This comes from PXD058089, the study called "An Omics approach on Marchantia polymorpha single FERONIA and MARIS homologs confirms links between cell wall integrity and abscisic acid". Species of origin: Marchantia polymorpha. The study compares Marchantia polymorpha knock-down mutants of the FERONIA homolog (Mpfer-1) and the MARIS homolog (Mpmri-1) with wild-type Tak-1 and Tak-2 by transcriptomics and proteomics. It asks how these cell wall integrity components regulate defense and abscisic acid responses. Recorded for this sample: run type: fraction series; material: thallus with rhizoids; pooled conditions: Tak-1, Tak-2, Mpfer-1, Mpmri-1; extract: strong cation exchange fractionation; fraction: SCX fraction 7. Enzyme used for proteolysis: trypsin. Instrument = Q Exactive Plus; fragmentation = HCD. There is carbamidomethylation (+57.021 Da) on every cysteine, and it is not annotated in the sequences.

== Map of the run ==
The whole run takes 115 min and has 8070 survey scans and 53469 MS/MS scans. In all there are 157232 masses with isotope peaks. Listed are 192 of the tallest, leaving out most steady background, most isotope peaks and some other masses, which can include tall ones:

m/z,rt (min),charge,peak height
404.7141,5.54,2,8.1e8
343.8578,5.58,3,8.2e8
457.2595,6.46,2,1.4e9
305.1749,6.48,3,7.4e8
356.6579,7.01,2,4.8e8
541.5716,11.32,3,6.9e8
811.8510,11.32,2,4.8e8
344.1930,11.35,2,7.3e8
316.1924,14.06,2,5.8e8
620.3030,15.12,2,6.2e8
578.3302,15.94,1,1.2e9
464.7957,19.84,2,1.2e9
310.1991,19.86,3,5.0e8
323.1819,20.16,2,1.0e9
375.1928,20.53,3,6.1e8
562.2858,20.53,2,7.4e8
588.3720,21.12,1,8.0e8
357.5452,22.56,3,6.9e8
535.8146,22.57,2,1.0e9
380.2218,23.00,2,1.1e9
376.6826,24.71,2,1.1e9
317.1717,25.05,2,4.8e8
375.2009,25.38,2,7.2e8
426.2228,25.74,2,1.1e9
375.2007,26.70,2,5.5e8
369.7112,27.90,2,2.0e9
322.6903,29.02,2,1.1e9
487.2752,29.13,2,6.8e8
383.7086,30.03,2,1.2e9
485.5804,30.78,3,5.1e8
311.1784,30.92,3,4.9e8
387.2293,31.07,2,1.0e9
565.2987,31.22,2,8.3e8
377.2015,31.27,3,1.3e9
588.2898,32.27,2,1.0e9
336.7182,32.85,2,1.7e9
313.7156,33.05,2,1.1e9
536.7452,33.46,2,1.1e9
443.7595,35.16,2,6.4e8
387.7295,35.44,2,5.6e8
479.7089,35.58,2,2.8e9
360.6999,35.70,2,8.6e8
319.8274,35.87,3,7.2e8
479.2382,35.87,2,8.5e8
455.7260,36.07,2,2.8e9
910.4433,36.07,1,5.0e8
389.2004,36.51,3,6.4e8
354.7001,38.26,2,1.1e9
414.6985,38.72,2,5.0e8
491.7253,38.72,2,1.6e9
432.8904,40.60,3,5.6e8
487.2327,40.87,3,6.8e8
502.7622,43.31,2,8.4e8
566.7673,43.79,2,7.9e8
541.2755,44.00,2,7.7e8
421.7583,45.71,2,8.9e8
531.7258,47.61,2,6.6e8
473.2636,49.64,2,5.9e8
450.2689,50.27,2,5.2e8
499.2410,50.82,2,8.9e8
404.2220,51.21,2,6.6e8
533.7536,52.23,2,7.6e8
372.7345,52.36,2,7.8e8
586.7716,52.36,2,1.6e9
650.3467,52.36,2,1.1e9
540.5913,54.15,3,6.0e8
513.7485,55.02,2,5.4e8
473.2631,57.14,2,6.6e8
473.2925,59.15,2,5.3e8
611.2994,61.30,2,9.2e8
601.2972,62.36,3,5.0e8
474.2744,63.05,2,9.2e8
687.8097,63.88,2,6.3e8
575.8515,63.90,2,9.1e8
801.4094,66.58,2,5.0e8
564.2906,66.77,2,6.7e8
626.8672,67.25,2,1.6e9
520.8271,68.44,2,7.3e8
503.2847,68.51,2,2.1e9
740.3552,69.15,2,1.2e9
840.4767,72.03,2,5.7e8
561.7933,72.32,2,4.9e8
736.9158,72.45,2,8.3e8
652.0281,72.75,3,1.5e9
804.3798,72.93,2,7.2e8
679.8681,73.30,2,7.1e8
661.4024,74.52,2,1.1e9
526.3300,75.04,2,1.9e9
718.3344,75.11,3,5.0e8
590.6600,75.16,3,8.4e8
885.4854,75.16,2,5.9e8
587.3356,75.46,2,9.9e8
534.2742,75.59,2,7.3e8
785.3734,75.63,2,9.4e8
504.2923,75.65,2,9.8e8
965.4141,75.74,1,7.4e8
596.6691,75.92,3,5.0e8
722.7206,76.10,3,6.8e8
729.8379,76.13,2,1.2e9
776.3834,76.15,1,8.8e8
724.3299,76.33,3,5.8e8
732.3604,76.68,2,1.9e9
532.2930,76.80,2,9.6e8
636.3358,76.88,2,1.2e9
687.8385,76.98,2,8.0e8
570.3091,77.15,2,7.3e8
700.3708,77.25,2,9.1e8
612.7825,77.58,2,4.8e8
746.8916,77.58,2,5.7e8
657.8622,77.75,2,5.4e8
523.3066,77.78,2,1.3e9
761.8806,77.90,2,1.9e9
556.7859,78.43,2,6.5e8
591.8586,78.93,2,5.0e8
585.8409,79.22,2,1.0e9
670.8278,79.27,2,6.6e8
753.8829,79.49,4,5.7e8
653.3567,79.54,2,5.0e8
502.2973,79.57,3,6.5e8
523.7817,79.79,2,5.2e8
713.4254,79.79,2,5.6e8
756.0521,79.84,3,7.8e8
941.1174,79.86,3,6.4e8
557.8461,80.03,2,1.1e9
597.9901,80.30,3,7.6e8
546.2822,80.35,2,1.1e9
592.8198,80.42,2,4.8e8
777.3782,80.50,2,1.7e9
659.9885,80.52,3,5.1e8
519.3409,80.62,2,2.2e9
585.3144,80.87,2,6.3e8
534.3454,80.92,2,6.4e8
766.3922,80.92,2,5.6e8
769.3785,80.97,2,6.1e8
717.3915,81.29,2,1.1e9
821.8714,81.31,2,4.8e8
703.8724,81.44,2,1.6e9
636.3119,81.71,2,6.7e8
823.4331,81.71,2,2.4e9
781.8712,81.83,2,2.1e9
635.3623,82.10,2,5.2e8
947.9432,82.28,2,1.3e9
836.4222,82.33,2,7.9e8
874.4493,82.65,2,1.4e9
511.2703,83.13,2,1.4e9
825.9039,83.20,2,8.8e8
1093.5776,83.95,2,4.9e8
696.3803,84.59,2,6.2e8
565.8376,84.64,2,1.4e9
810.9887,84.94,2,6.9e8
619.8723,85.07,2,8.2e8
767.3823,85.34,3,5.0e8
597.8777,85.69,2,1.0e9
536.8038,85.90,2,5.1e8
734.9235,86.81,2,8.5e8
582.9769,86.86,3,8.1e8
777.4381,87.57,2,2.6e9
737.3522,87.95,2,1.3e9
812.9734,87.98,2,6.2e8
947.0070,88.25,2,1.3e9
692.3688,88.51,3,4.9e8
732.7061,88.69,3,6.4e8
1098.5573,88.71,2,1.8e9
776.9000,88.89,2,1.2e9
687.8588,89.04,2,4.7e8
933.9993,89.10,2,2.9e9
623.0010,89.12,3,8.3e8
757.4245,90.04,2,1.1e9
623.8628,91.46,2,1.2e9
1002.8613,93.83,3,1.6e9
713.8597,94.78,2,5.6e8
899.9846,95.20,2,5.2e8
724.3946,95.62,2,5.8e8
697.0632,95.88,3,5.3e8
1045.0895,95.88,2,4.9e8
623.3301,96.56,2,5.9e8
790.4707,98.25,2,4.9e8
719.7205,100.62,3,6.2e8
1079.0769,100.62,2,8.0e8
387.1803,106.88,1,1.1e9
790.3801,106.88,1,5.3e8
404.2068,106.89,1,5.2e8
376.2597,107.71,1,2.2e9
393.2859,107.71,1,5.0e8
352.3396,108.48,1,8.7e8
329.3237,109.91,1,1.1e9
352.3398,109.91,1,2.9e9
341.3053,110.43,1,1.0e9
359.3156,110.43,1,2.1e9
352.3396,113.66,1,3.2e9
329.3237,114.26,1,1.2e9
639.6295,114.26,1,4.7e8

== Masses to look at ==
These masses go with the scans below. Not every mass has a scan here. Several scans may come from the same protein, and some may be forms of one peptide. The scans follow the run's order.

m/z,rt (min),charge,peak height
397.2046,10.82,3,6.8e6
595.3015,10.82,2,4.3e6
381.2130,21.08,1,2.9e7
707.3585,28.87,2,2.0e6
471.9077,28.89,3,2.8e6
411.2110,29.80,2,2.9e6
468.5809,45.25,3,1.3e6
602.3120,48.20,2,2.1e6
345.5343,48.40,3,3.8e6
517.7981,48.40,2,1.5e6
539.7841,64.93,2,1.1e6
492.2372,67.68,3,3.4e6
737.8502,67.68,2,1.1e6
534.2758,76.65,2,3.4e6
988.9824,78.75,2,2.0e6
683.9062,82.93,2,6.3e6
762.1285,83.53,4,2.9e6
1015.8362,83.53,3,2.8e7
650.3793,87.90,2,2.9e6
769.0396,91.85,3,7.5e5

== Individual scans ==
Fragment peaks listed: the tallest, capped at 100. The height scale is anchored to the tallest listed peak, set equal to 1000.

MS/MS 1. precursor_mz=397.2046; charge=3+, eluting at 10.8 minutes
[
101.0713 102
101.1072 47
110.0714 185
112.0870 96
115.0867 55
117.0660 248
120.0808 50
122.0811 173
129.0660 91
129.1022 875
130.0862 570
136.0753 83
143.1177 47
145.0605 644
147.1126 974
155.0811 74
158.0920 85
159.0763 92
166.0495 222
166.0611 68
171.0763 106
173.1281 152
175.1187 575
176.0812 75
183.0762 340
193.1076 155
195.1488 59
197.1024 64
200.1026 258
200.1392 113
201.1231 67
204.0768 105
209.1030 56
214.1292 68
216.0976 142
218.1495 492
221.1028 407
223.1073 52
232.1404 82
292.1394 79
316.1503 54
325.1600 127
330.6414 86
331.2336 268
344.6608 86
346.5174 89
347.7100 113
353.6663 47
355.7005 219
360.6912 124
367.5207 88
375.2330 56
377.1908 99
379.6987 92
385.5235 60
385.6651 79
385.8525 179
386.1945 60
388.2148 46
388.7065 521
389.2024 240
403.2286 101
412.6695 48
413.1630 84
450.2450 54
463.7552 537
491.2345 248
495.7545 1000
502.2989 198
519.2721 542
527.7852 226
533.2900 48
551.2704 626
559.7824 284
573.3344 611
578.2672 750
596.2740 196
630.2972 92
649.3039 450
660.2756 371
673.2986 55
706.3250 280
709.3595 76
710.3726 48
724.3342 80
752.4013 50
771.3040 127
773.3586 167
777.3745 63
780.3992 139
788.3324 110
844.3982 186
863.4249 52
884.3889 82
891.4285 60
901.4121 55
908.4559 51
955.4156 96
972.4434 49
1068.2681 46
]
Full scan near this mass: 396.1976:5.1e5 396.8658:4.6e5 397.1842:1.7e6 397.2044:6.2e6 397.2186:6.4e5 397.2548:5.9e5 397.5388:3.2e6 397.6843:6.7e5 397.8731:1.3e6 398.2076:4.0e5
Identified fragments: 495.7545 = y9++ | 147.1126 = y1 | 129.1022 = y1-H2O | 551.2704 = y10-NH3++ | 130.0862 = y1-NH3 | 463.7552 = y9-CH4SO++ | 218.1495 = y2 | 183.0762 = b2-NH3 | 559.7824 = y10++ | 331.2336 = y3 | 200.1026 = b2 | 527.7852 = y10-CH4SO++ | 200.1392 = y2-H2O | 101.0713 = imm(Q) | 112.0870 = imm(R-NH3) | 201.1231 = y2-NH3 | 777.3745 = y7 | 316.1503 = int(SDI) | 908.4559 = b9-CH4SO | 533.2900 = y5 | 101.1072 = imm(K)
Candidate: AQGRPM[Oxidation]SDIAK
Probability correct: 99%
Other possibilities: n/a
Protein: Malic enzyme (AXG93_473s1040, A0A176W3M0)

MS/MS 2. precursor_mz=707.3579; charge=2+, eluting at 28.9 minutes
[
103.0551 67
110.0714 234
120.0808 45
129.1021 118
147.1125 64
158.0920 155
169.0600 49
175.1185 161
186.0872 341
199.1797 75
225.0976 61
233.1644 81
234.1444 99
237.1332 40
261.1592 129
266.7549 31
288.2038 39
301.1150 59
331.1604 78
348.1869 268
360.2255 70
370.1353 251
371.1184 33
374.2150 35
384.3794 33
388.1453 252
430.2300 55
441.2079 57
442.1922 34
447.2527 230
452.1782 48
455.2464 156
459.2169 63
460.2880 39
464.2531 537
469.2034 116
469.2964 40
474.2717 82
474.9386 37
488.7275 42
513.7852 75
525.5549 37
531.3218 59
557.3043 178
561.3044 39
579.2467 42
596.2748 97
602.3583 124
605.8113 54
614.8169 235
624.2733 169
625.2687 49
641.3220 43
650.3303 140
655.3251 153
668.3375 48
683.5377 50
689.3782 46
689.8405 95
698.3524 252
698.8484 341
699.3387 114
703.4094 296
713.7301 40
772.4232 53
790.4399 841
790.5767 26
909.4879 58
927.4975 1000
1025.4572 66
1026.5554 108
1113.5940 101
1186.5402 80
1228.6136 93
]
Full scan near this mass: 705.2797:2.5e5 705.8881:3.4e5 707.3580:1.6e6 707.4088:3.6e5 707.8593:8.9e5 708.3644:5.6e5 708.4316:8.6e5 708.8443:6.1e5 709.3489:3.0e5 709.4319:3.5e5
Identified fragments: 927.4975 = y9 | 790.4399 = y8 | 464.2531 = y9++ | 186.0872 = b2 | 698.8484 = p-NH3++ | 703.4094 = y7 | 388.1453 = b4 | 698.3524 = p-H2O++ | 370.1353 = b4-H2O | 614.8169 = y12++ | 110.0714 = imm(H) | 557.3043 = y11++ | 624.2733 = b6 | 175.1185 = y1 | 455.2464 = y9-H2O++ | 158.0920 = a2 | 650.3303 = y13++ | 602.3583 = y6 | 469.2034 = b5-H2O | 1026.5554 = y10 | 1113.5940 = y11 | 596.2748 = a6 | 1228.6136 = y12 | 331.1604 = int(STAA) | 513.7852 = y10++ | 1025.4572 = b11 | 225.0976 = int(HS) | 301.1150 = b3 | 531.3218 = y5 | 909.4879 = y9-H2O | 605.8113 = y12-H2O++ | 772.4232 = y8-H2O | 169.0600 = b2-NH3 | 641.3220 = y13-H2O++ | 237.1332 = int(VH) | 288.2038 = y2 | 460.2880 = y4 | 442.1922 = b9++ | 371.1184 = b4-NH3
Candidate: NADSVHSTAAATLR
Probability correct: 99%
Other possibilities: n/a
Protein: Protein MON2 homolog (Mp_6g05240, A0AAF6BNR1)

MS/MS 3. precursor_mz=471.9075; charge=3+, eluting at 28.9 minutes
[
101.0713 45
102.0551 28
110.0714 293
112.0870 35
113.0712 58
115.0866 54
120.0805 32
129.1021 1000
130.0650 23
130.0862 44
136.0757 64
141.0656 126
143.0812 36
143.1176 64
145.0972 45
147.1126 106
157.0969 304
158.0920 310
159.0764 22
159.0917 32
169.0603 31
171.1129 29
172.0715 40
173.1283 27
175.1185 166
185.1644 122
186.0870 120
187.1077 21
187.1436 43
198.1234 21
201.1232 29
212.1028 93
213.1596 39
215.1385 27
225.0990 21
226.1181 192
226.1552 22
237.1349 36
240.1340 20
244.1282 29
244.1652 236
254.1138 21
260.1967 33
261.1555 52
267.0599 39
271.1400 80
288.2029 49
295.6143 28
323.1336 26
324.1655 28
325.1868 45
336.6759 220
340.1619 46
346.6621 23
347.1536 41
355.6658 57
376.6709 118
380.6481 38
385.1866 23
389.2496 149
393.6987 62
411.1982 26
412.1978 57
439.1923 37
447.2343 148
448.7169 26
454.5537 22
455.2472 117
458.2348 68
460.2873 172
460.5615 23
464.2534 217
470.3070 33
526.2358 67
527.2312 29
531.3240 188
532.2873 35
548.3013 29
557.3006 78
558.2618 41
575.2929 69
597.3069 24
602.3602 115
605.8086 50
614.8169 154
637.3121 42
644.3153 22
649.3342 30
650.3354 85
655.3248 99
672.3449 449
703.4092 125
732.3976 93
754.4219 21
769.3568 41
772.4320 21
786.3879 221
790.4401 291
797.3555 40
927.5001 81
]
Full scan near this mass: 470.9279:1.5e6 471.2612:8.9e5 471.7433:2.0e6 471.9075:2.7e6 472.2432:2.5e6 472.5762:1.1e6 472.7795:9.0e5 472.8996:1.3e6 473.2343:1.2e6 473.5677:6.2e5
Same neutral mass as scan 2, at another charge and at about the same time. Shared peaks include scan 2's y6, y7, y8, y9, y9++, y11++, y12++ and y13++.
Identified fragments: 158.0920 = a2 | 110.0714 = imm(H) | 790.4401 = y8 | 464.2534 = y9++ | 226.1181 = int(TAA-H2O) | 531.3240 = y5 | 460.2873 = y4 | 175.1185 = y1 | 614.8169 = y12++ | 389.2496 = y3 | 703.4092 = y7 | 186.0870 = b2 | 455.2472 = y9-H2O++ | 602.3602 = y6 | 650.3354 = y13++ | 927.5001 = y9 | 557.3006 = y11++ | 605.8086 = y12-H2O++ | 288.2029 = y2 | 347.1536 = b7-H2O++ | 439.1923 = int(DSVH) | 112.0870 = imm(R-NH3) | 169.0603 = b2-NH3 | 244.1282 = int(TAA) | 548.3013 = y11-H2O++ | 324.1655 = int(SVH) | 411.1982 = int(SVHS) | 772.4320 = y8-H2O
Candidate: NADSVHSTAAATLR
Probability correct: 99%
Other possibilities: n/a
Protein: Protein MON2 homolog (Mp_6g05240, A0AAF6BNR1)

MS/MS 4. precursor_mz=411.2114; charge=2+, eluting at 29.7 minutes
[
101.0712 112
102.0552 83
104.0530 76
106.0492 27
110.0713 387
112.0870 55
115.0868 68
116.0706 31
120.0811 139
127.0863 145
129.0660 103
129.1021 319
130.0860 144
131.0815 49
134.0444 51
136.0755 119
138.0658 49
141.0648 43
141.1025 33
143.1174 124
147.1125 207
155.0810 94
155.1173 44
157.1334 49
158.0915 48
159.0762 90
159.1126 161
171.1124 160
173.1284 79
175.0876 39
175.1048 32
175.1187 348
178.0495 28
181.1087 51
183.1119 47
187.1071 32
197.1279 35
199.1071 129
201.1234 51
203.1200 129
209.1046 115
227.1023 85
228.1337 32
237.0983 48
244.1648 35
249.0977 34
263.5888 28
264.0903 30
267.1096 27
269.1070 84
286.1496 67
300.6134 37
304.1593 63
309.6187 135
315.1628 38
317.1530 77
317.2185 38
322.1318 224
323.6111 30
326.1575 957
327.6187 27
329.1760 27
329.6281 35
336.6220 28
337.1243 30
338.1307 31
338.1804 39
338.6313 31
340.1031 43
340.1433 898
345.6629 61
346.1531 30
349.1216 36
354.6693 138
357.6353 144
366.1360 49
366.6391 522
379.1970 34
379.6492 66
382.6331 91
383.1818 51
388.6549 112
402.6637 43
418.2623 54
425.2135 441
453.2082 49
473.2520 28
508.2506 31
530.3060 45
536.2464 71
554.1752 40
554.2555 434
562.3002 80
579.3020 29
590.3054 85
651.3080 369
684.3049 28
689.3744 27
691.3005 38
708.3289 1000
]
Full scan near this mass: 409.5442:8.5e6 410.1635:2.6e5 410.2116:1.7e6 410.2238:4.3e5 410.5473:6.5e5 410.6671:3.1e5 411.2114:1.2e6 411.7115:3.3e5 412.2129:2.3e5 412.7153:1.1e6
Identified fragments: 708.3289 = y6 | 326.1575 = y5++ | 425.2135 = y3 | 554.2555 = y4 | 651.3080 = y5 | 175.1187 = y1 | 171.1124 = b2 | 354.6693 = y6++ | 143.1174 = a2 | 136.0755 = imm(Y) | 102.0552 = imm(E) | 317.1530 = y5-H2O++ | 536.2464 = y4-H2O | 345.6629 = y6-H2O++ | 112.0870 = imm(R-NH3) | 158.0915 = y1-NH3 | 338.1804 = y2 | 691.3005 = y6-NH3 | 379.1970 = b4-H2O | 346.1531 = y6-NH3++
Candidate: IGPESYR
Probability correct: 99%
Other possibilities: n/a
Protein: Phosphate acetyltransferase (Mp_1g11710, A0AAF6AP36)

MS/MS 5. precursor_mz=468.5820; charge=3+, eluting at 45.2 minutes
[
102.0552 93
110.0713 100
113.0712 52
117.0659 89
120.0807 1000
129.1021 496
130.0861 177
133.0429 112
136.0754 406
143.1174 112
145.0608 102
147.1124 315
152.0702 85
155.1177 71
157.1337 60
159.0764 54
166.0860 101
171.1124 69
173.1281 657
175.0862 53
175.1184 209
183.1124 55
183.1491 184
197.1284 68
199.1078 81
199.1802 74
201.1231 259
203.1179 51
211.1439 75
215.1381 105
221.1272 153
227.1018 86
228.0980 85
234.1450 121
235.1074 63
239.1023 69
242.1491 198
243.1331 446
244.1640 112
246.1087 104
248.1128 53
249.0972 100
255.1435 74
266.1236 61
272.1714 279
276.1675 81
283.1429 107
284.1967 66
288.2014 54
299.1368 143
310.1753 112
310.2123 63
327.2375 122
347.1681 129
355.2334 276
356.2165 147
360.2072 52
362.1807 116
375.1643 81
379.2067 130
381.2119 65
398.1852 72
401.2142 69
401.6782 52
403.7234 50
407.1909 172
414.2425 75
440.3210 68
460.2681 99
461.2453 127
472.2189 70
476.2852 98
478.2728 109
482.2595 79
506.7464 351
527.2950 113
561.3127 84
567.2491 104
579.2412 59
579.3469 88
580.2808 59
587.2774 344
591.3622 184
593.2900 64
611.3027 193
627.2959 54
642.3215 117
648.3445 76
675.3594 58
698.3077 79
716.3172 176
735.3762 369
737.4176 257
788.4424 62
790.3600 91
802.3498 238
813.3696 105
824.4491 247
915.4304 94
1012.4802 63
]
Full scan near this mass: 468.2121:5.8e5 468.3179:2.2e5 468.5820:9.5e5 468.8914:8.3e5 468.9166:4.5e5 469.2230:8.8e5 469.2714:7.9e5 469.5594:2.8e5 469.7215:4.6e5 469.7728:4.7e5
Identified fragments: 587.2774 = y5 | 272.1714 = y2 | 175.1184 = y1 | 591.3622 = b5 | 716.3172 = y6 | 407.1909 = y7++ | 379.2067 = b3 | 461.2453 = b4-NH3 | 362.1807 = b3-NH3 | 478.2728 = b4 | 813.3696 = y7 | 249.0972 = b2-NH3 | 110.0713 = imm(H) | 460.2681 = b4-H2O | 102.0552 = imm(E) | 698.3077 = y6-H2O | 255.1435 = y2-NH3 | 398.1852 = y7-H2O++ | 401.2142 = y3 | 266.1236 = b2 | 248.1128 = b2-H2O
Candidate: QHIVLPEGEEPR
Probability correct: 99%
Other possibilities: n/a
Protein: Phosphate acetyltransferase (Mp_1g11710, A0AAF6AP36)

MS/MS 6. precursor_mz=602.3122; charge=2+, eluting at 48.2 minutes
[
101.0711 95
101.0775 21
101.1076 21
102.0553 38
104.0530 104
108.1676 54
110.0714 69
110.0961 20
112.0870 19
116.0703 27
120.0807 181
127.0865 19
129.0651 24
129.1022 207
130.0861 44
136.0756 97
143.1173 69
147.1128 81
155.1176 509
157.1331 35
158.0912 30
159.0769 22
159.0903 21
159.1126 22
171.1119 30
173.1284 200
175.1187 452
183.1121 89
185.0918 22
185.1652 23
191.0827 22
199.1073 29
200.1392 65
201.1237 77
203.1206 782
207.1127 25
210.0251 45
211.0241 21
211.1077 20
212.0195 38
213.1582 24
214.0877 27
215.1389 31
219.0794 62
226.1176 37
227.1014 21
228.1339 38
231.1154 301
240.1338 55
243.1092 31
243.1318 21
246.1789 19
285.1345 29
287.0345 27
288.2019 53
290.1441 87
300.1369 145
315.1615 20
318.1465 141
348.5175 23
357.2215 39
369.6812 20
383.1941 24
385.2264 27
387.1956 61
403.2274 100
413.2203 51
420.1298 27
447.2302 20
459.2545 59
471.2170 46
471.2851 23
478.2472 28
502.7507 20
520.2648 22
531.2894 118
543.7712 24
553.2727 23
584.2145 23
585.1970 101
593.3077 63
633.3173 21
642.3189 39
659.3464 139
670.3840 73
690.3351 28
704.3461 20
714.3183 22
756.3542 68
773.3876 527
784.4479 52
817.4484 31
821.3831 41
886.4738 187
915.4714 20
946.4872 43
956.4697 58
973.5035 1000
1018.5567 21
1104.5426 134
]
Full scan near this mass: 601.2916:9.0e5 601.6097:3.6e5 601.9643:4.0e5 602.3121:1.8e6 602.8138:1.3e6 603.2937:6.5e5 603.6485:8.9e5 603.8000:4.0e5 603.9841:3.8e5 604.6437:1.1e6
Identified fragments: 973.5035 = y8 | 203.1206 = a2 | 773.3876 = y6 | 175.1187 = y1 | 231.1154 = b2 | 173.1284 = int(SI-CO) | 886.4738 = y7 | 300.1369 = b3-H2O | 318.1465 = b3 | 659.3464 = y5 | 1104.5426 = y9 | 531.2894 = y4 | 104.0530 = imm(M) | 403.2274 = y3 | 101.0711 = imm(Q) | 183.1121 = int(SI-H2O) | 290.1441 = y2 | 201.1237 = int(SI) | 756.3542 = y6-NH3 | 200.1392 = int(IN-CO) | 593.3077 = p-H2O++ | 219.0794 = int(MS) | 387.1956 = y6++ | 956.4697 = y8-NH3 | 413.2203 = b4-H2O | 642.3189 = y5-NH3 | 228.1339 = int(IN) | 243.1092 = int(NQ) | 158.0912 = y1-NH3 | 478.2472 = y8-H2O++ | 543.7712 = y9-H2O++ | 191.0827 = int(MS-CO) | 112.0870 = imm(R-NH3)
Candidate: VMSINQQIDR
Probability correct: 99%
Other possibilities: n/a
Protein: Malic enzyme (AXG93_473s1040, A0A176W3M0)

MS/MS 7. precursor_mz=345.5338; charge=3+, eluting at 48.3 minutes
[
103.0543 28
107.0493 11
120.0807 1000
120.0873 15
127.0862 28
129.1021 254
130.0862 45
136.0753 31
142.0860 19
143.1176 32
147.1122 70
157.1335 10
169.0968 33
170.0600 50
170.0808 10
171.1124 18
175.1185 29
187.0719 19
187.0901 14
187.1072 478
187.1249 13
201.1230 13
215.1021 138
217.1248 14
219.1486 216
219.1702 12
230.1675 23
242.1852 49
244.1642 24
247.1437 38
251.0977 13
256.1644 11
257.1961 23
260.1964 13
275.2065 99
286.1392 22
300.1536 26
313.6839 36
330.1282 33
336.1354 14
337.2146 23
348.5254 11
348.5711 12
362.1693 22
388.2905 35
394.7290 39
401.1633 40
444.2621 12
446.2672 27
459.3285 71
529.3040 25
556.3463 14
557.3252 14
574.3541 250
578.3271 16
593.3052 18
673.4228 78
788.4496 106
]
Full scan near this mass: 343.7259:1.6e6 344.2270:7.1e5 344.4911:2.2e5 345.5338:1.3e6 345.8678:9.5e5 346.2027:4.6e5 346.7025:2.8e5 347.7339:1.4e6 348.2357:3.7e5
Identified fragments: 120.0807 = imm(F) | 187.1072 = int(VD-CO) | 129.1021 = y1-H2O | 574.3541 = y5 | 219.1486 = a2 | 215.1021 = int(VD) | 788.4496 = y7 | 275.2065 = y2 | 673.4228 = y6 | 459.3285 = y4 | 147.1122 = y1 | 242.1852 = int(LK) | 130.0862 = y1-NH3 | 401.1633 = int(DVDA) | 394.7290 = y7++ | 247.1437 = b2 | 388.2905 = y3 | 330.1282 = int(DVD) | 300.1536 = int(DAL) | 257.1961 = y2-H2O | 230.1675 = y4++ | 337.2146 = y6++ | 286.1392 = int(VDA) | 362.1693 = b3 | 187.0719 = int(DA) | 557.3252 = y5-NH3 | 556.3463 = y5-H2O | 444.2621 = y8++
Candidate: FVDVDALKK
Probability correct: 99%
Other possibilities: n/a
Protein: Phosphate acetyltransferase (Mp_1g11710, A0AAF6AP36)

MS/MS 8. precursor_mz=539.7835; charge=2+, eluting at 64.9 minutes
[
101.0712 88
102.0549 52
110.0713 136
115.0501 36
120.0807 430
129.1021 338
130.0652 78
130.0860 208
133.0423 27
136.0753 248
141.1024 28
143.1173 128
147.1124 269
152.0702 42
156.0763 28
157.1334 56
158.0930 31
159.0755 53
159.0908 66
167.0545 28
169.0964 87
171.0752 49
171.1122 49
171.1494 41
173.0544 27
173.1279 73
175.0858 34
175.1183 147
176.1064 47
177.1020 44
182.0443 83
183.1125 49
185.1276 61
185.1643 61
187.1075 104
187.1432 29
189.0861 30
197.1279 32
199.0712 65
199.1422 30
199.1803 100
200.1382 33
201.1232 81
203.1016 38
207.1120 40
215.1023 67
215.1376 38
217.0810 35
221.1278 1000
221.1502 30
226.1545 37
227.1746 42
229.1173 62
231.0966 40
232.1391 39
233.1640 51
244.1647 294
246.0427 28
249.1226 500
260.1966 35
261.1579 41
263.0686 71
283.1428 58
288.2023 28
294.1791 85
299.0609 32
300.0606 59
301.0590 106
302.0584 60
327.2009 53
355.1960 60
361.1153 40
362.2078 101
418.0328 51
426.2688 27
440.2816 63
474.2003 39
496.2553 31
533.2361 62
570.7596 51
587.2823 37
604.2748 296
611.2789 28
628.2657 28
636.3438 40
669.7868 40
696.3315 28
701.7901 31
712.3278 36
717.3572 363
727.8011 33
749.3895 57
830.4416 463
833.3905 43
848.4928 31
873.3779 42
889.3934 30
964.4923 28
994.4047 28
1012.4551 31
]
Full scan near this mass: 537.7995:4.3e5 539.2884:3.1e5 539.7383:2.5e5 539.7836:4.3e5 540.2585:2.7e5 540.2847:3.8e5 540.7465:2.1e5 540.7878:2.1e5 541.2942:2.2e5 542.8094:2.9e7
Identified fragments: 221.1278 = a2 | 249.1226 = b2 | 830.4416 = y7 | 120.0807 = imm(F) | 717.3572 = y6 | 129.1021 = y1-H2O | 604.2748 = y5 | 244.1647 = y2 | 147.1124 = y1 | 130.0860 = y1-NH3 | 362.2078 = b3 | 199.1803 = int(LL-CO) | 533.2361 = y4 | 185.1276 = int(LA) | 355.1960 = y3-H2O | 157.1334 = int(LA-CO) | 102.0549 = imm(E) | 233.1640 = int(FL-CO) | 227.1746 = int(LL) | 261.1579 = int(FL) | 361.1153 = int(ACE) | 474.2003 = int(LACE) | 226.1545 = y2-H2O | 133.0423 = imm(C(cam))
Candidate: TFLLACEPK
Probability correct: 99%
Other possibilities: n/a
Protein: Protein MON2 homolog (Mp_6g05240, A0AAF6BNR1)

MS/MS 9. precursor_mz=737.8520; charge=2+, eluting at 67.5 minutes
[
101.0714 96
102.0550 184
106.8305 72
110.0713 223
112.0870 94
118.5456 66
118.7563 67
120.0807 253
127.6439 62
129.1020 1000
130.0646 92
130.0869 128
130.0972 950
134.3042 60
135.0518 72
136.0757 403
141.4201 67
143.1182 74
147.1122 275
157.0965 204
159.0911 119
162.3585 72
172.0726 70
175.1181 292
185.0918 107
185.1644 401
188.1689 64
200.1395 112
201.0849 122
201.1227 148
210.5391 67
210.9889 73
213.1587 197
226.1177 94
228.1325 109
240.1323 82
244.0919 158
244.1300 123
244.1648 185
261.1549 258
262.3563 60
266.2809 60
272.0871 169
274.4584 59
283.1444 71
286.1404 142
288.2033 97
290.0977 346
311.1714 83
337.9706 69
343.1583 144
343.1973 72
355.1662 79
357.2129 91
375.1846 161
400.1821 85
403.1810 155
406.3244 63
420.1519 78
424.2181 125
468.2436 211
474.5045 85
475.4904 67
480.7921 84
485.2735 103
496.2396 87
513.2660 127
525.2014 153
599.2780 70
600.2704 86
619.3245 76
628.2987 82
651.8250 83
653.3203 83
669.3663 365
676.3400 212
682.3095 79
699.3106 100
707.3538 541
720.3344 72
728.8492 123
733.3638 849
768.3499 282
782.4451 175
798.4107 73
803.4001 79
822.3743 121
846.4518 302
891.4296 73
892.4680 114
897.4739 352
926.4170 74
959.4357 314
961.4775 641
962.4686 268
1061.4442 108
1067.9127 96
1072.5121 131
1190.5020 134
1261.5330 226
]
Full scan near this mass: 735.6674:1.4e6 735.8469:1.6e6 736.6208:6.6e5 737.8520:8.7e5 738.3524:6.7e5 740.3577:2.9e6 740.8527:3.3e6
Identified fragments: 129.1020 = y1-H2O | 707.3538 = y5 | 136.0757 = imm(Y) | 290.0977 = b3 | 959.4357 = y7 | 768.3499 = b7 | 147.1122 = y1 | 261.1549 = y2 | 110.0713 = imm(H) | 272.0871 = b3-H2O | 375.1846 = a4 | 403.1810 = b4 | 1072.5121 = y8 | 130.0869 = y1-NH3 | 424.2181 = y3 | 244.1300 = y2-NH3 | 728.8492 = p-H2O++ | 822.3743 = y6 | 159.0911 = imm(W) | 653.3203 = b6
Candidate: SSDILHDPWYNK
Probability correct: 99%
Other possibilities: n/a
Protein: Malic enzyme (AXG93_473s1040, A0A176W3M0)

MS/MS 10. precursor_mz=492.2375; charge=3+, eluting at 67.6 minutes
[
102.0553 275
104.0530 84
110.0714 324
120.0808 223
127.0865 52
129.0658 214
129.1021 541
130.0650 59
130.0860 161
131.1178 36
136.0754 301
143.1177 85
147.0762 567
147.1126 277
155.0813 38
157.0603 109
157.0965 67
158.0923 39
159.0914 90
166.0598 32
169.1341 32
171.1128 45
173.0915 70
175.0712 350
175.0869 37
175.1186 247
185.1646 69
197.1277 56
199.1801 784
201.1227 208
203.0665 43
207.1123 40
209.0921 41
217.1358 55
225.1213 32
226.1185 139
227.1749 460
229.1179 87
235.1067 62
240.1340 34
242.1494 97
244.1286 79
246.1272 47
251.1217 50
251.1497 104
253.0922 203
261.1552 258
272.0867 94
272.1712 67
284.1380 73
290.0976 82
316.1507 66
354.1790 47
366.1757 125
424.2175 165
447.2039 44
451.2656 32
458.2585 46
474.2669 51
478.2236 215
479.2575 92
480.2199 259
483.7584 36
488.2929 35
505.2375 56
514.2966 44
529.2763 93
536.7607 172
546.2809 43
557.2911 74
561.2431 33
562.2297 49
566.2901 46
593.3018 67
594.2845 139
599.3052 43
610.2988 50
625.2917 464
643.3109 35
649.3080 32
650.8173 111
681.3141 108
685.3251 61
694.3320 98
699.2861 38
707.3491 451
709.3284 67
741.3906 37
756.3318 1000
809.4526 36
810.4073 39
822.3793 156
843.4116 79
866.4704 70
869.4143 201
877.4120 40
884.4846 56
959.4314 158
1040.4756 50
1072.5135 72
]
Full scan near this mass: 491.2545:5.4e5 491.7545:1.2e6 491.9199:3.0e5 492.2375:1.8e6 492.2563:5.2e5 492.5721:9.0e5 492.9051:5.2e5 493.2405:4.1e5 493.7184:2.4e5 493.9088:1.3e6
Same neutral mass as scan 9, at another charge and at about the same time. The peaks in common include that scan's b3, y1, y2, y3, y5, y6, y7 and y8.
Identified fragments: 147.0762 = a2 | 129.1021 = y1-H2O | 707.3491 = y5 | 175.0712 = b2 | 110.0714 = imm(H) | 136.0754 = imm(Y) | 147.1126 = y1 | 480.2199 = y7++ | 261.1552 = y2 | 536.7607 = y8++ | 424.2175 = y3 | 130.0860 = y1-NH3 | 959.4314 = y7 | 822.3793 = y6 | 366.1757 = int(LHD) | 650.8173 = y10++ | 157.0603 = b2-H2O | 694.3320 = y11++ | 272.0867 = b3-H2O | 479.2575 = int(DILH) | 159.0914 = imm(W) | 290.0976 = b3 | 244.1286 = y2-NH3 | 1072.5135 = y8 | 593.3018 = y9++ | 316.1507 = int(SDI) | 685.3251 = y11-H2O++ | 610.2988 = y4 | 562.2297 = int(DPWY) | 354.1790 = y5++ | 447.2039 = int(PWY) | 561.2431 = int(PWYN)
Candidate: SSDILHDPWYNK
Probability correct: 99%
Other possibilities: n/a
Protein: Malic enzyme (AXG93_473s1040, A0A176W3M0)

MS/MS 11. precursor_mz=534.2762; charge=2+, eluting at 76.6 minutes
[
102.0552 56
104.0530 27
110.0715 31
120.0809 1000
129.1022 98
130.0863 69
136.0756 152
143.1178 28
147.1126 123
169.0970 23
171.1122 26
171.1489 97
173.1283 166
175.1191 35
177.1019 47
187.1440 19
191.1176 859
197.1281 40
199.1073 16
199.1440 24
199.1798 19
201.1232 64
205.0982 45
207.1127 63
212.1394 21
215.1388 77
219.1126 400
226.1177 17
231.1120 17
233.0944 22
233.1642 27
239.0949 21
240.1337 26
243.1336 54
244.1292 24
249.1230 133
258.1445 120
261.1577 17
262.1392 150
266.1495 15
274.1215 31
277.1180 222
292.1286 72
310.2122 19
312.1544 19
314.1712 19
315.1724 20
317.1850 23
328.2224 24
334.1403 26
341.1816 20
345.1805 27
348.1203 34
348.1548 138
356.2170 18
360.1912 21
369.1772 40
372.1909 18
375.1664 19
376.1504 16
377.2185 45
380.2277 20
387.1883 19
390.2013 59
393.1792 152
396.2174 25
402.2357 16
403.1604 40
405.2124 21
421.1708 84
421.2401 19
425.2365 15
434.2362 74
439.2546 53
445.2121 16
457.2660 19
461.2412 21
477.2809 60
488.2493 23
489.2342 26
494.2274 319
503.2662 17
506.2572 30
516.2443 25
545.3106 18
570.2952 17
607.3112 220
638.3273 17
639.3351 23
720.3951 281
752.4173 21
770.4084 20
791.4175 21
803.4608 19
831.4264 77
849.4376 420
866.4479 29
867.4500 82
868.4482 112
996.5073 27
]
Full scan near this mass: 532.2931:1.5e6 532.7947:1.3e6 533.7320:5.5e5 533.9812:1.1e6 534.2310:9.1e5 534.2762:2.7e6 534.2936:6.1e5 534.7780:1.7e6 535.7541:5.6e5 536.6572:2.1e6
Identified fragments: 120.0809 = imm(F) | 191.1176 = a2 | 849.4376 = y7 | 219.1126 = b2 | 494.2274 = y4 | 720.3951 = y6 | 277.1180 = int(FE) | 607.3112 = y5 | 393.1792 = y3 | 262.1392 = y2 | 348.1548 = b3 | 249.1230 = int(FE-CO) | 147.1126 = y1 | 129.1022 = y1-H2O | 831.4264 = y7-H2O | 215.1388 = int(IT) | 130.0863 = y1-NH3 | 390.2013 = int(FEL) | 102.0552 = imm(E) | 243.1336 = int(EL) | 205.0982 = int(TM-CO) | 197.1281 = int(IT-H2O) | 348.1203 = int(TMD) | 104.0530 = imm(M) | 996.5073 = y8 | 328.2224 = int(LIT) | 244.1292 = y2-H2O | 233.0944 = int(TM) | 461.2412 = b4 | 187.1440 = int(IT-CO) | 375.1664 = y3-H2O | 310.2122 = int(LIT-H2O) | 457.2660 = int(ELIT) | 372.1909 = int(FEL-H2O) | 356.2170 = int(ELI) | 376.1504 = y3-NH3
Candidate: AFELITMDK
Probability correct: 99%
Other possibilities: n/a
Protein: Phosphate acetyltransferase (Mp_1g11710, A0AAF6AP36)

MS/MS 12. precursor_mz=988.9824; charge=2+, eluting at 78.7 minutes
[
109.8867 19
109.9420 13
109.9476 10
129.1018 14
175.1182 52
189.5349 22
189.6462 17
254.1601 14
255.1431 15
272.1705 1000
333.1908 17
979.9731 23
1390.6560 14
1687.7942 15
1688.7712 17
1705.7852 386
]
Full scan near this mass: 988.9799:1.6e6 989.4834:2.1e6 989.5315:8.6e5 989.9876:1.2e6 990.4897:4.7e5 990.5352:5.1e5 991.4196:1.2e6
Identified fragments: 272.1705 = y2 | 1705.7852 = b15 | 175.1182 = y1 | 979.9731 = p-H2O++ | 1688.7712 = b15-NH3 | 255.1431 = y2-NH3 | 1687.7942 = b15-H2O | 254.1601 = y2-H2O
Candidate: EAIIEEVAEGYRETDPR
Probability correct: 60%
Other possibilities: n/a
Protein: Malic enzyme (AXG93_473s1040, A0A176W3M0), if the peptide is right

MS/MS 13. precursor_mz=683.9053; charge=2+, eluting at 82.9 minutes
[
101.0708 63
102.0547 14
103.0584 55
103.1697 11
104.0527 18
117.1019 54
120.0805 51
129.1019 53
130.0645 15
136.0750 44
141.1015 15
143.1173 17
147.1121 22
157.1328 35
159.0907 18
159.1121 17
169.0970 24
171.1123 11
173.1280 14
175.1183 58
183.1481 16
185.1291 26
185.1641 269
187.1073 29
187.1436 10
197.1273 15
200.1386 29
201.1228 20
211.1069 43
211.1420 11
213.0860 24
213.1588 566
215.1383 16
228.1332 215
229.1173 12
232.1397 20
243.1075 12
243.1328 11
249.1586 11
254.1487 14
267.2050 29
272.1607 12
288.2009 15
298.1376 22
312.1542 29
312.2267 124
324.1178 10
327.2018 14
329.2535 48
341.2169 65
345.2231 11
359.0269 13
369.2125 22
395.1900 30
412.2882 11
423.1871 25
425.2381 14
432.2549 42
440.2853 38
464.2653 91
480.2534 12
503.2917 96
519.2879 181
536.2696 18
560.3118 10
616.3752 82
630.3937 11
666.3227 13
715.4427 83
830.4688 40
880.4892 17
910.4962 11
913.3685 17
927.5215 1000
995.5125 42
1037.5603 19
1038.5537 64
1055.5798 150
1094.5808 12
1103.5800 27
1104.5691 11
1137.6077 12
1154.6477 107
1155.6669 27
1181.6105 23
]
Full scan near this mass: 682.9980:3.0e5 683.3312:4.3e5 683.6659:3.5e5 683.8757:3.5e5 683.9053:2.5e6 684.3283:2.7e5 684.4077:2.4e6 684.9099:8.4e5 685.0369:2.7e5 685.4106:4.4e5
Identified fragments: 927.5215 = y9 | 213.1588 = b2 | 185.1641 = a2 | 228.1332 = int(VQ) | 519.2879 = y10-H2O++ | 1055.5798 = y10 | 312.2267 = b3 | 1154.6477 = y11 | 503.2917 = y5 | 464.2653 = y9++ | 715.4427 = y7 | 616.3752 = y6 | 341.2169 = int(LVQ) | 1038.5537 = y10-NH3 | 101.0708 = imm(Q) | 175.1183 = y1 | 432.2549 = y4 | 830.4688 = y8 | 440.2853 = b4 | 157.1328 = int(IA-CO) | 312.1542 = int(PDV) | 200.1386 = int(VQ-CO) | 185.1291 = int(IA) | 213.0860 = int(PD) | 232.1397 = y2 | 201.1228 = int(SL) | 1037.5603 = y10-H2O | 143.1173 = int(LG-CO) | 425.2381 = int(PDVI) | 254.1487 = int(IAS-H2O) | 173.1280 = int(SL-CO) | 272.1607 = int(IAS) | 412.2882 = a4 | 171.1123 = int(LG) | 345.2231 = y3 | 910.4962 = y9-NH3
Candidate: VLVQPDVIASLGR
Probability correct: 99%
Other possibilities: n/a
Protein: Protein MON2 homolog (Mp_6g05240, A0AAF6BNR1)

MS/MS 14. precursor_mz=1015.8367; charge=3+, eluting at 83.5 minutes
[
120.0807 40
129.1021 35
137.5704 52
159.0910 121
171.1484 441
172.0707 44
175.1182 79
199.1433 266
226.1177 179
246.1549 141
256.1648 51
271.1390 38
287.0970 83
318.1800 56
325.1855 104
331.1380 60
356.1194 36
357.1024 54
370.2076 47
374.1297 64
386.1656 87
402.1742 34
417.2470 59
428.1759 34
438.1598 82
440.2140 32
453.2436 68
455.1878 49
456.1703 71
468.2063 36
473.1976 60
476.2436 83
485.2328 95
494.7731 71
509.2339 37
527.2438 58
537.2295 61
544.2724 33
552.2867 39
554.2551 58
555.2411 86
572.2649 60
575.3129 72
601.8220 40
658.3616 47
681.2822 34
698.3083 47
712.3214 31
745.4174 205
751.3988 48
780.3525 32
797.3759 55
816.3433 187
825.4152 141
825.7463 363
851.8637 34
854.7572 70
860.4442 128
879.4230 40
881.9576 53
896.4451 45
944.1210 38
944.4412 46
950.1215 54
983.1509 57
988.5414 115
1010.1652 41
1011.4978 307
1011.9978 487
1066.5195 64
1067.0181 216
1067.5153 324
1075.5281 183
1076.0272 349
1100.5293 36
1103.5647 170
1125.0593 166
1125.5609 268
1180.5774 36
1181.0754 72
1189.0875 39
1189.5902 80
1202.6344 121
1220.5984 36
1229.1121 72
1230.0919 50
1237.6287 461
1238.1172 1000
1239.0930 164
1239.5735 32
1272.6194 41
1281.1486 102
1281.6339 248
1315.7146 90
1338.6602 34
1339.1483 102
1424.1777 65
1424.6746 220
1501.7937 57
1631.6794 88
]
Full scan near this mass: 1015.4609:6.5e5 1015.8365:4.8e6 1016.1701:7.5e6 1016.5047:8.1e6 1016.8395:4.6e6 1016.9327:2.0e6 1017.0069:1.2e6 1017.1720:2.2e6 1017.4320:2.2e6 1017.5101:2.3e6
Identified fragments: 1011.9978 = y18++ isotope | 171.1484 = a2 | 1076.0272 = y19++ isotope | 1067.5153 = y19-NH3++ isotope | 1011.4978 = y18++ | 1125.5609 = y20++ isotope | 199.1433 = b2 | 1067.0181 = y19-NH3++ | 745.4174 = y7 | 1075.5281 = y19++ | 226.1177 = int(PQ) | 1103.5647 = y10 | 1125.0593 = y20++ | 246.1549 = y2 | 860.4442 = y8 | 159.0910 = imm(W) | 1202.6344 = y11 | 988.5414 = y9 | 325.1855 = int(PQV) | 485.2328 = b5 | 1315.7146 = y12 | 386.1656 = int(VGND) | 555.2411 = b6-NH3 | 476.2436 = y4 | 287.0970 = int(GND) | 1189.5902 = y21++ isotope | 175.1182 = y1 | 575.3129 = y5 | 1229.1121 = y22-NH3++ | 1181.0754 = y21-NH3++ isotope | 494.7731 = y9++ | 453.2436 = int(PQVQ) | 1424.1777 = y26++ | 374.1297 = int(GNDS) | 1066.5195 = y19-H2O++ | 572.2649 = b6 | 554.2551 = b6-H2O | 1501.7937 = y13 | 797.3759 = b8 | 881.9576 = y15++ | 256.1648 = b3 | 751.3988 = y13++ | 658.3616 = y12++ | 370.2076 = b4 | 896.4451 = b9 | 172.0707 = int(GN) | 1272.6194 = y23-NH3++ | 1010.1652 = p-NH3+++ | 601.8220 = y11++ | 120.0807 = imm(F) | 879.4230 = b9-NH3 | 1189.0875 = y21++ | 552.2867 = y10++ | 271.1390 = int(VGN) | 468.2063 = b5-NH3 | 1180.5774 = y21-NH3++ | 428.1759 = int(DSPQ) | 544.2724 = a6 | 780.3525 = b8-NH3
Candidate: VVGNDSPQVQGSDNFWLVDKDGLVTEAR
Probability correct: 99%
Other possibilities: n/a
Protein: Malic enzyme (AXG93_473s1040, A0A176W3M0)

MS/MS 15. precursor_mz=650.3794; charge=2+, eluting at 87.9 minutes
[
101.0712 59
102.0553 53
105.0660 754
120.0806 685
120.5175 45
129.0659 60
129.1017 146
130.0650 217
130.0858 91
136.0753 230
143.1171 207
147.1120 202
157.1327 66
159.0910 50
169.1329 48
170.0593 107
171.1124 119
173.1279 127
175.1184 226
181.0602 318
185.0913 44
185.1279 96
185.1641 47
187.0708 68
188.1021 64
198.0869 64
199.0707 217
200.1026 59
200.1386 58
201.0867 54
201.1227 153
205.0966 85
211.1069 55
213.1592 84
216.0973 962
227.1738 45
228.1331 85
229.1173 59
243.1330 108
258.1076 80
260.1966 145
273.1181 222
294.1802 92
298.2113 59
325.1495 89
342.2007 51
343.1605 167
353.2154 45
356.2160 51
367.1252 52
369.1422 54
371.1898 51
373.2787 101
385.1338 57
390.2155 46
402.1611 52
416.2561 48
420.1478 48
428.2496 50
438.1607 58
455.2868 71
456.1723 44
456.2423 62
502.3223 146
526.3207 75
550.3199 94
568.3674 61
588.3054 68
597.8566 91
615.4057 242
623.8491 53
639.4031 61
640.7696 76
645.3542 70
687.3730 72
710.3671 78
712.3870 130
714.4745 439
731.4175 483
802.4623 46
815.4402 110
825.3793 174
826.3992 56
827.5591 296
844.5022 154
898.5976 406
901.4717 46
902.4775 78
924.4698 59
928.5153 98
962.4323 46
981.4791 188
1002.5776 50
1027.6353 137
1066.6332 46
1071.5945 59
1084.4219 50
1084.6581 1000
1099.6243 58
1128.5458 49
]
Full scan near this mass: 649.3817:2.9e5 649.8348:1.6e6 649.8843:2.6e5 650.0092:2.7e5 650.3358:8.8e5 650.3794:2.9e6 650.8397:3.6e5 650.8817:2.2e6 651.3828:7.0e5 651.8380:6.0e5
Identified fragments: 1084.6581 = y10 | 216.0973 = b2 | 714.4745 = y6 | 898.5976 = y8 | 827.5591 = y7 | 615.4057 = y5 | 273.1181 = b3 | 199.0707 = b2-NH3 | 147.1120 = y1 | 502.3223 = y4 | 129.1017 = y1-H2O | 260.1966 = y2 | 1027.6353 = y9 | 373.2787 = y3 | 597.8566 = y11-H2O++ | 130.0858 = y1-NH3 | 258.1076 = int(GEA) | 455.2868 = int(IVLE) | 188.1021 = a2 | 198.0869 = b2-H2O | 101.0712 = imm(Q) | 385.1338 = b4-NH3 | 102.0553 = imm(E) | 402.1611 = b4 | 342.2007 = int(VLE) | 356.2160 = int(LEI) | 371.1898 = int(GEAI) | 456.1723 = b5-NH3
Candidate: SQGEAIVLEILK
Probability correct: 99%
Other possibilities: n/a
Protein: Protein MON2 homolog (Mp_6g05240, A0AAF6BNR1)

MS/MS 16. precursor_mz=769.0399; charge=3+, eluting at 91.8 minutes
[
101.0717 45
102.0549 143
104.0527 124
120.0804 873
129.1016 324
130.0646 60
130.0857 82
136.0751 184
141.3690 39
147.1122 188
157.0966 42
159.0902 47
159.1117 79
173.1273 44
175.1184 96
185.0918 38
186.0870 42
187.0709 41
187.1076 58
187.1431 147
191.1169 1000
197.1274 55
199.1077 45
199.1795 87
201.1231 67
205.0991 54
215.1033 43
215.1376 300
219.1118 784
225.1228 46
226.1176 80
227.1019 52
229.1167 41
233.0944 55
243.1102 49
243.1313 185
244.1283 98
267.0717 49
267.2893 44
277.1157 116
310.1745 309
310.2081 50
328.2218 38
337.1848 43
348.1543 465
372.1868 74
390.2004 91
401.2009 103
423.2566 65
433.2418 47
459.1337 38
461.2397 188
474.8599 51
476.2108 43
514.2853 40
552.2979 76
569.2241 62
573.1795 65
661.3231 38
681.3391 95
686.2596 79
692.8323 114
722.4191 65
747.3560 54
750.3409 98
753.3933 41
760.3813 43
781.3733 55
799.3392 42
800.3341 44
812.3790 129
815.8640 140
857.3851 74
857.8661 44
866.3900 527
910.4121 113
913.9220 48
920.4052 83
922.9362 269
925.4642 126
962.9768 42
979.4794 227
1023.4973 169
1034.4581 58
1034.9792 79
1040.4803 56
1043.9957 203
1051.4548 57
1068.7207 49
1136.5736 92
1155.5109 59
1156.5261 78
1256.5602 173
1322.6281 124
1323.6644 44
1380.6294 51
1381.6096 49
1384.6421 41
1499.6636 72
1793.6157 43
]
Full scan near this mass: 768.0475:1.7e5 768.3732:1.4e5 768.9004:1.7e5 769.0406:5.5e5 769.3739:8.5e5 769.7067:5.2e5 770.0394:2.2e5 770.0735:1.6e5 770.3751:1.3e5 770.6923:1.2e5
Relative to scan 11, this peptide measures about 1237.56 Da heavier. The peaks in common include scan 11's b2, b3, b4 and y1.
Identified fragments: 191.1169 = a2 | 120.0804 = imm(F) | 219.1118 = b2 | 866.3900 = y14++ | 348.1543 = b3 | 129.1016 = y1-H2O | 310.1745 = y2 | 215.1376 = int(IT) | 922.9362 = y15++ | 979.4794 = y16++ | 1043.9957 = y17++ | 461.2397 = b4 | 147.1122 = y1 | 243.1313 = int(EL) | 136.0751 = imm(Y) | 1256.5602 = y10 | 187.1431 = int(IT-CO) | 102.0549 = imm(E) | 815.8640 = y13++ | 812.3790 = y6 | 925.4642 = y7 | 104.0527 = imm(M) | 277.1157 = int(FE) | 692.8323 = y11++ | 750.3409 = y12++ | 244.1283 = int(DK) | 681.3391 = y5 | 390.2004 = int(FEL) | 130.0857 = y1-NH3 | 1034.9792 = y17-H2O++ | 552.2979 = y4 | 857.3851 = y14-H2O++ | 372.1868 = int(FEL-H2O) | 1499.6636 = y12 | 201.1231 = int(DL-CO) | 423.2566 = y3 | 1155.5109 = y9 | 1040.4803 = y8 | 233.0944 = int(TM) | 197.1274 = int(IT-H2O) | 205.0991 = int(TM-CO) | 747.3560 = b13++ | 1380.6294 = b12 | 310.2081 = int(LIT-H2O) | 913.9220 = y15-H2O++ | 433.2418 = a4 | 225.1228 = int(EL-H2O) | 857.8661 = y14-NH3++ | 476.2108 = int(TMDK) | 229.1167 = int(DL) | 1384.6421 = y11 | 328.2218 = int(LIT)
Candidate: AFELITMDKTDDLMEEIYK
Probability correct: 99%
Other possibilities: n/a
Protein: Phosphate acetyltransferase (Mp_1g11710, A0AAF6AP36)

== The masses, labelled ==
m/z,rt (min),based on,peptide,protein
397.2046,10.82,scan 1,AQGRPM[Oxidation]SDIAK,Malic enzyme (A0A176W3M0)
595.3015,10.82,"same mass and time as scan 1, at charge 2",AQGRPM[Oxidation]SDIAK,Malic enzyme (A0A176W3M0)
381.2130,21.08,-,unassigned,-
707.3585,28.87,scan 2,NADSVHSTAAATLR,Protein MON2 homolog (A0AAF6BNR1)
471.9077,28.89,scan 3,NADSVHSTAAATLR,Protein MON2 homolog (A0AAF6BNR1)
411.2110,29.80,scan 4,IGPESYR,Phosphate acetyltransferase (A0AAF6AP36)
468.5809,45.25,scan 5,QHIVLPEGEEPR,Phosphate acetyltransferase (A0AAF6AP36)
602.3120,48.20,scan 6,VMSINQQIDR,Malic enzyme (A0A176W3M0)
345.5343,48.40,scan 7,FVDVDALKK,Phosphate acetyltransferase (A0AAF6AP36)
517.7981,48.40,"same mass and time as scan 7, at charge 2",FVDVDALKK,Phosphate acetyltransferase (A0AAF6AP36)
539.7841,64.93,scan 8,TFLLACEPK,Protein MON2 homolog (A0AAF6BNR1)
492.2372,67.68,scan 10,SSDILHDPWYNK,Malic enzyme (A0A176W3M0)
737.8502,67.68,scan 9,SSDILHDPWYNK,Malic enzyme (A0A176W3M0)
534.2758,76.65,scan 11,AFELITMDK,Phosphate acetyltransferase (A0AAF6AP36)
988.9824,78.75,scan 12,EAIIEEVAEGYRETDPR (uncertain),"Malic enzyme (A0A176W3M0), if the peptide is right"
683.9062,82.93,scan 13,VLVQPDVIASLGR,Protein MON2 homolog (A0AAF6BNR1)
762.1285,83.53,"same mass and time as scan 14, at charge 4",VVGNDSPQVQGSDNFWLVDKDGLVTEAR,Malic enzyme (A0A176W3M0)
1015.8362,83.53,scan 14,VVGNDSPQVQGSDNFWLVDKDGLVTEAR,Malic enzyme (A0A176W3M0)
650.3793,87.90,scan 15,SQGEAIVLEILK,Protein MON2 homolog (A0AAF6BNR1)
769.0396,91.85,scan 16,AFELITMDKTDDLMEEIYK,Phosphate acetyltransferase (A0AAF6AP36)

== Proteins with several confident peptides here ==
- Scans 1, 6, 9, 10 and 14: 4 peptides of Malic enzyme (AXG93_473s1040, A0A176W3M0). These scans cover residues 47-58, 80-89, 328-338 and 364-391 of its 623 residues. Scan 12 may belong here too.
- Scans 2, 3, 8, 13 and 15: 4 peptides of Protein MON2 homolog (Mp_6g05240, A0AAF6BNR1). These scans cover residues 54-62, 146-159, 525-536 and 1424-1436 of its 1737 residues.
- Scans 4, 5, 7, 11 and 16: 5 peptides of Phosphate acetyltransferase (Mp_1g11710, A0AAF6AP36). These scans cover residues 108-126, 222-230, 385-391 and 439-450 of its 765 residues.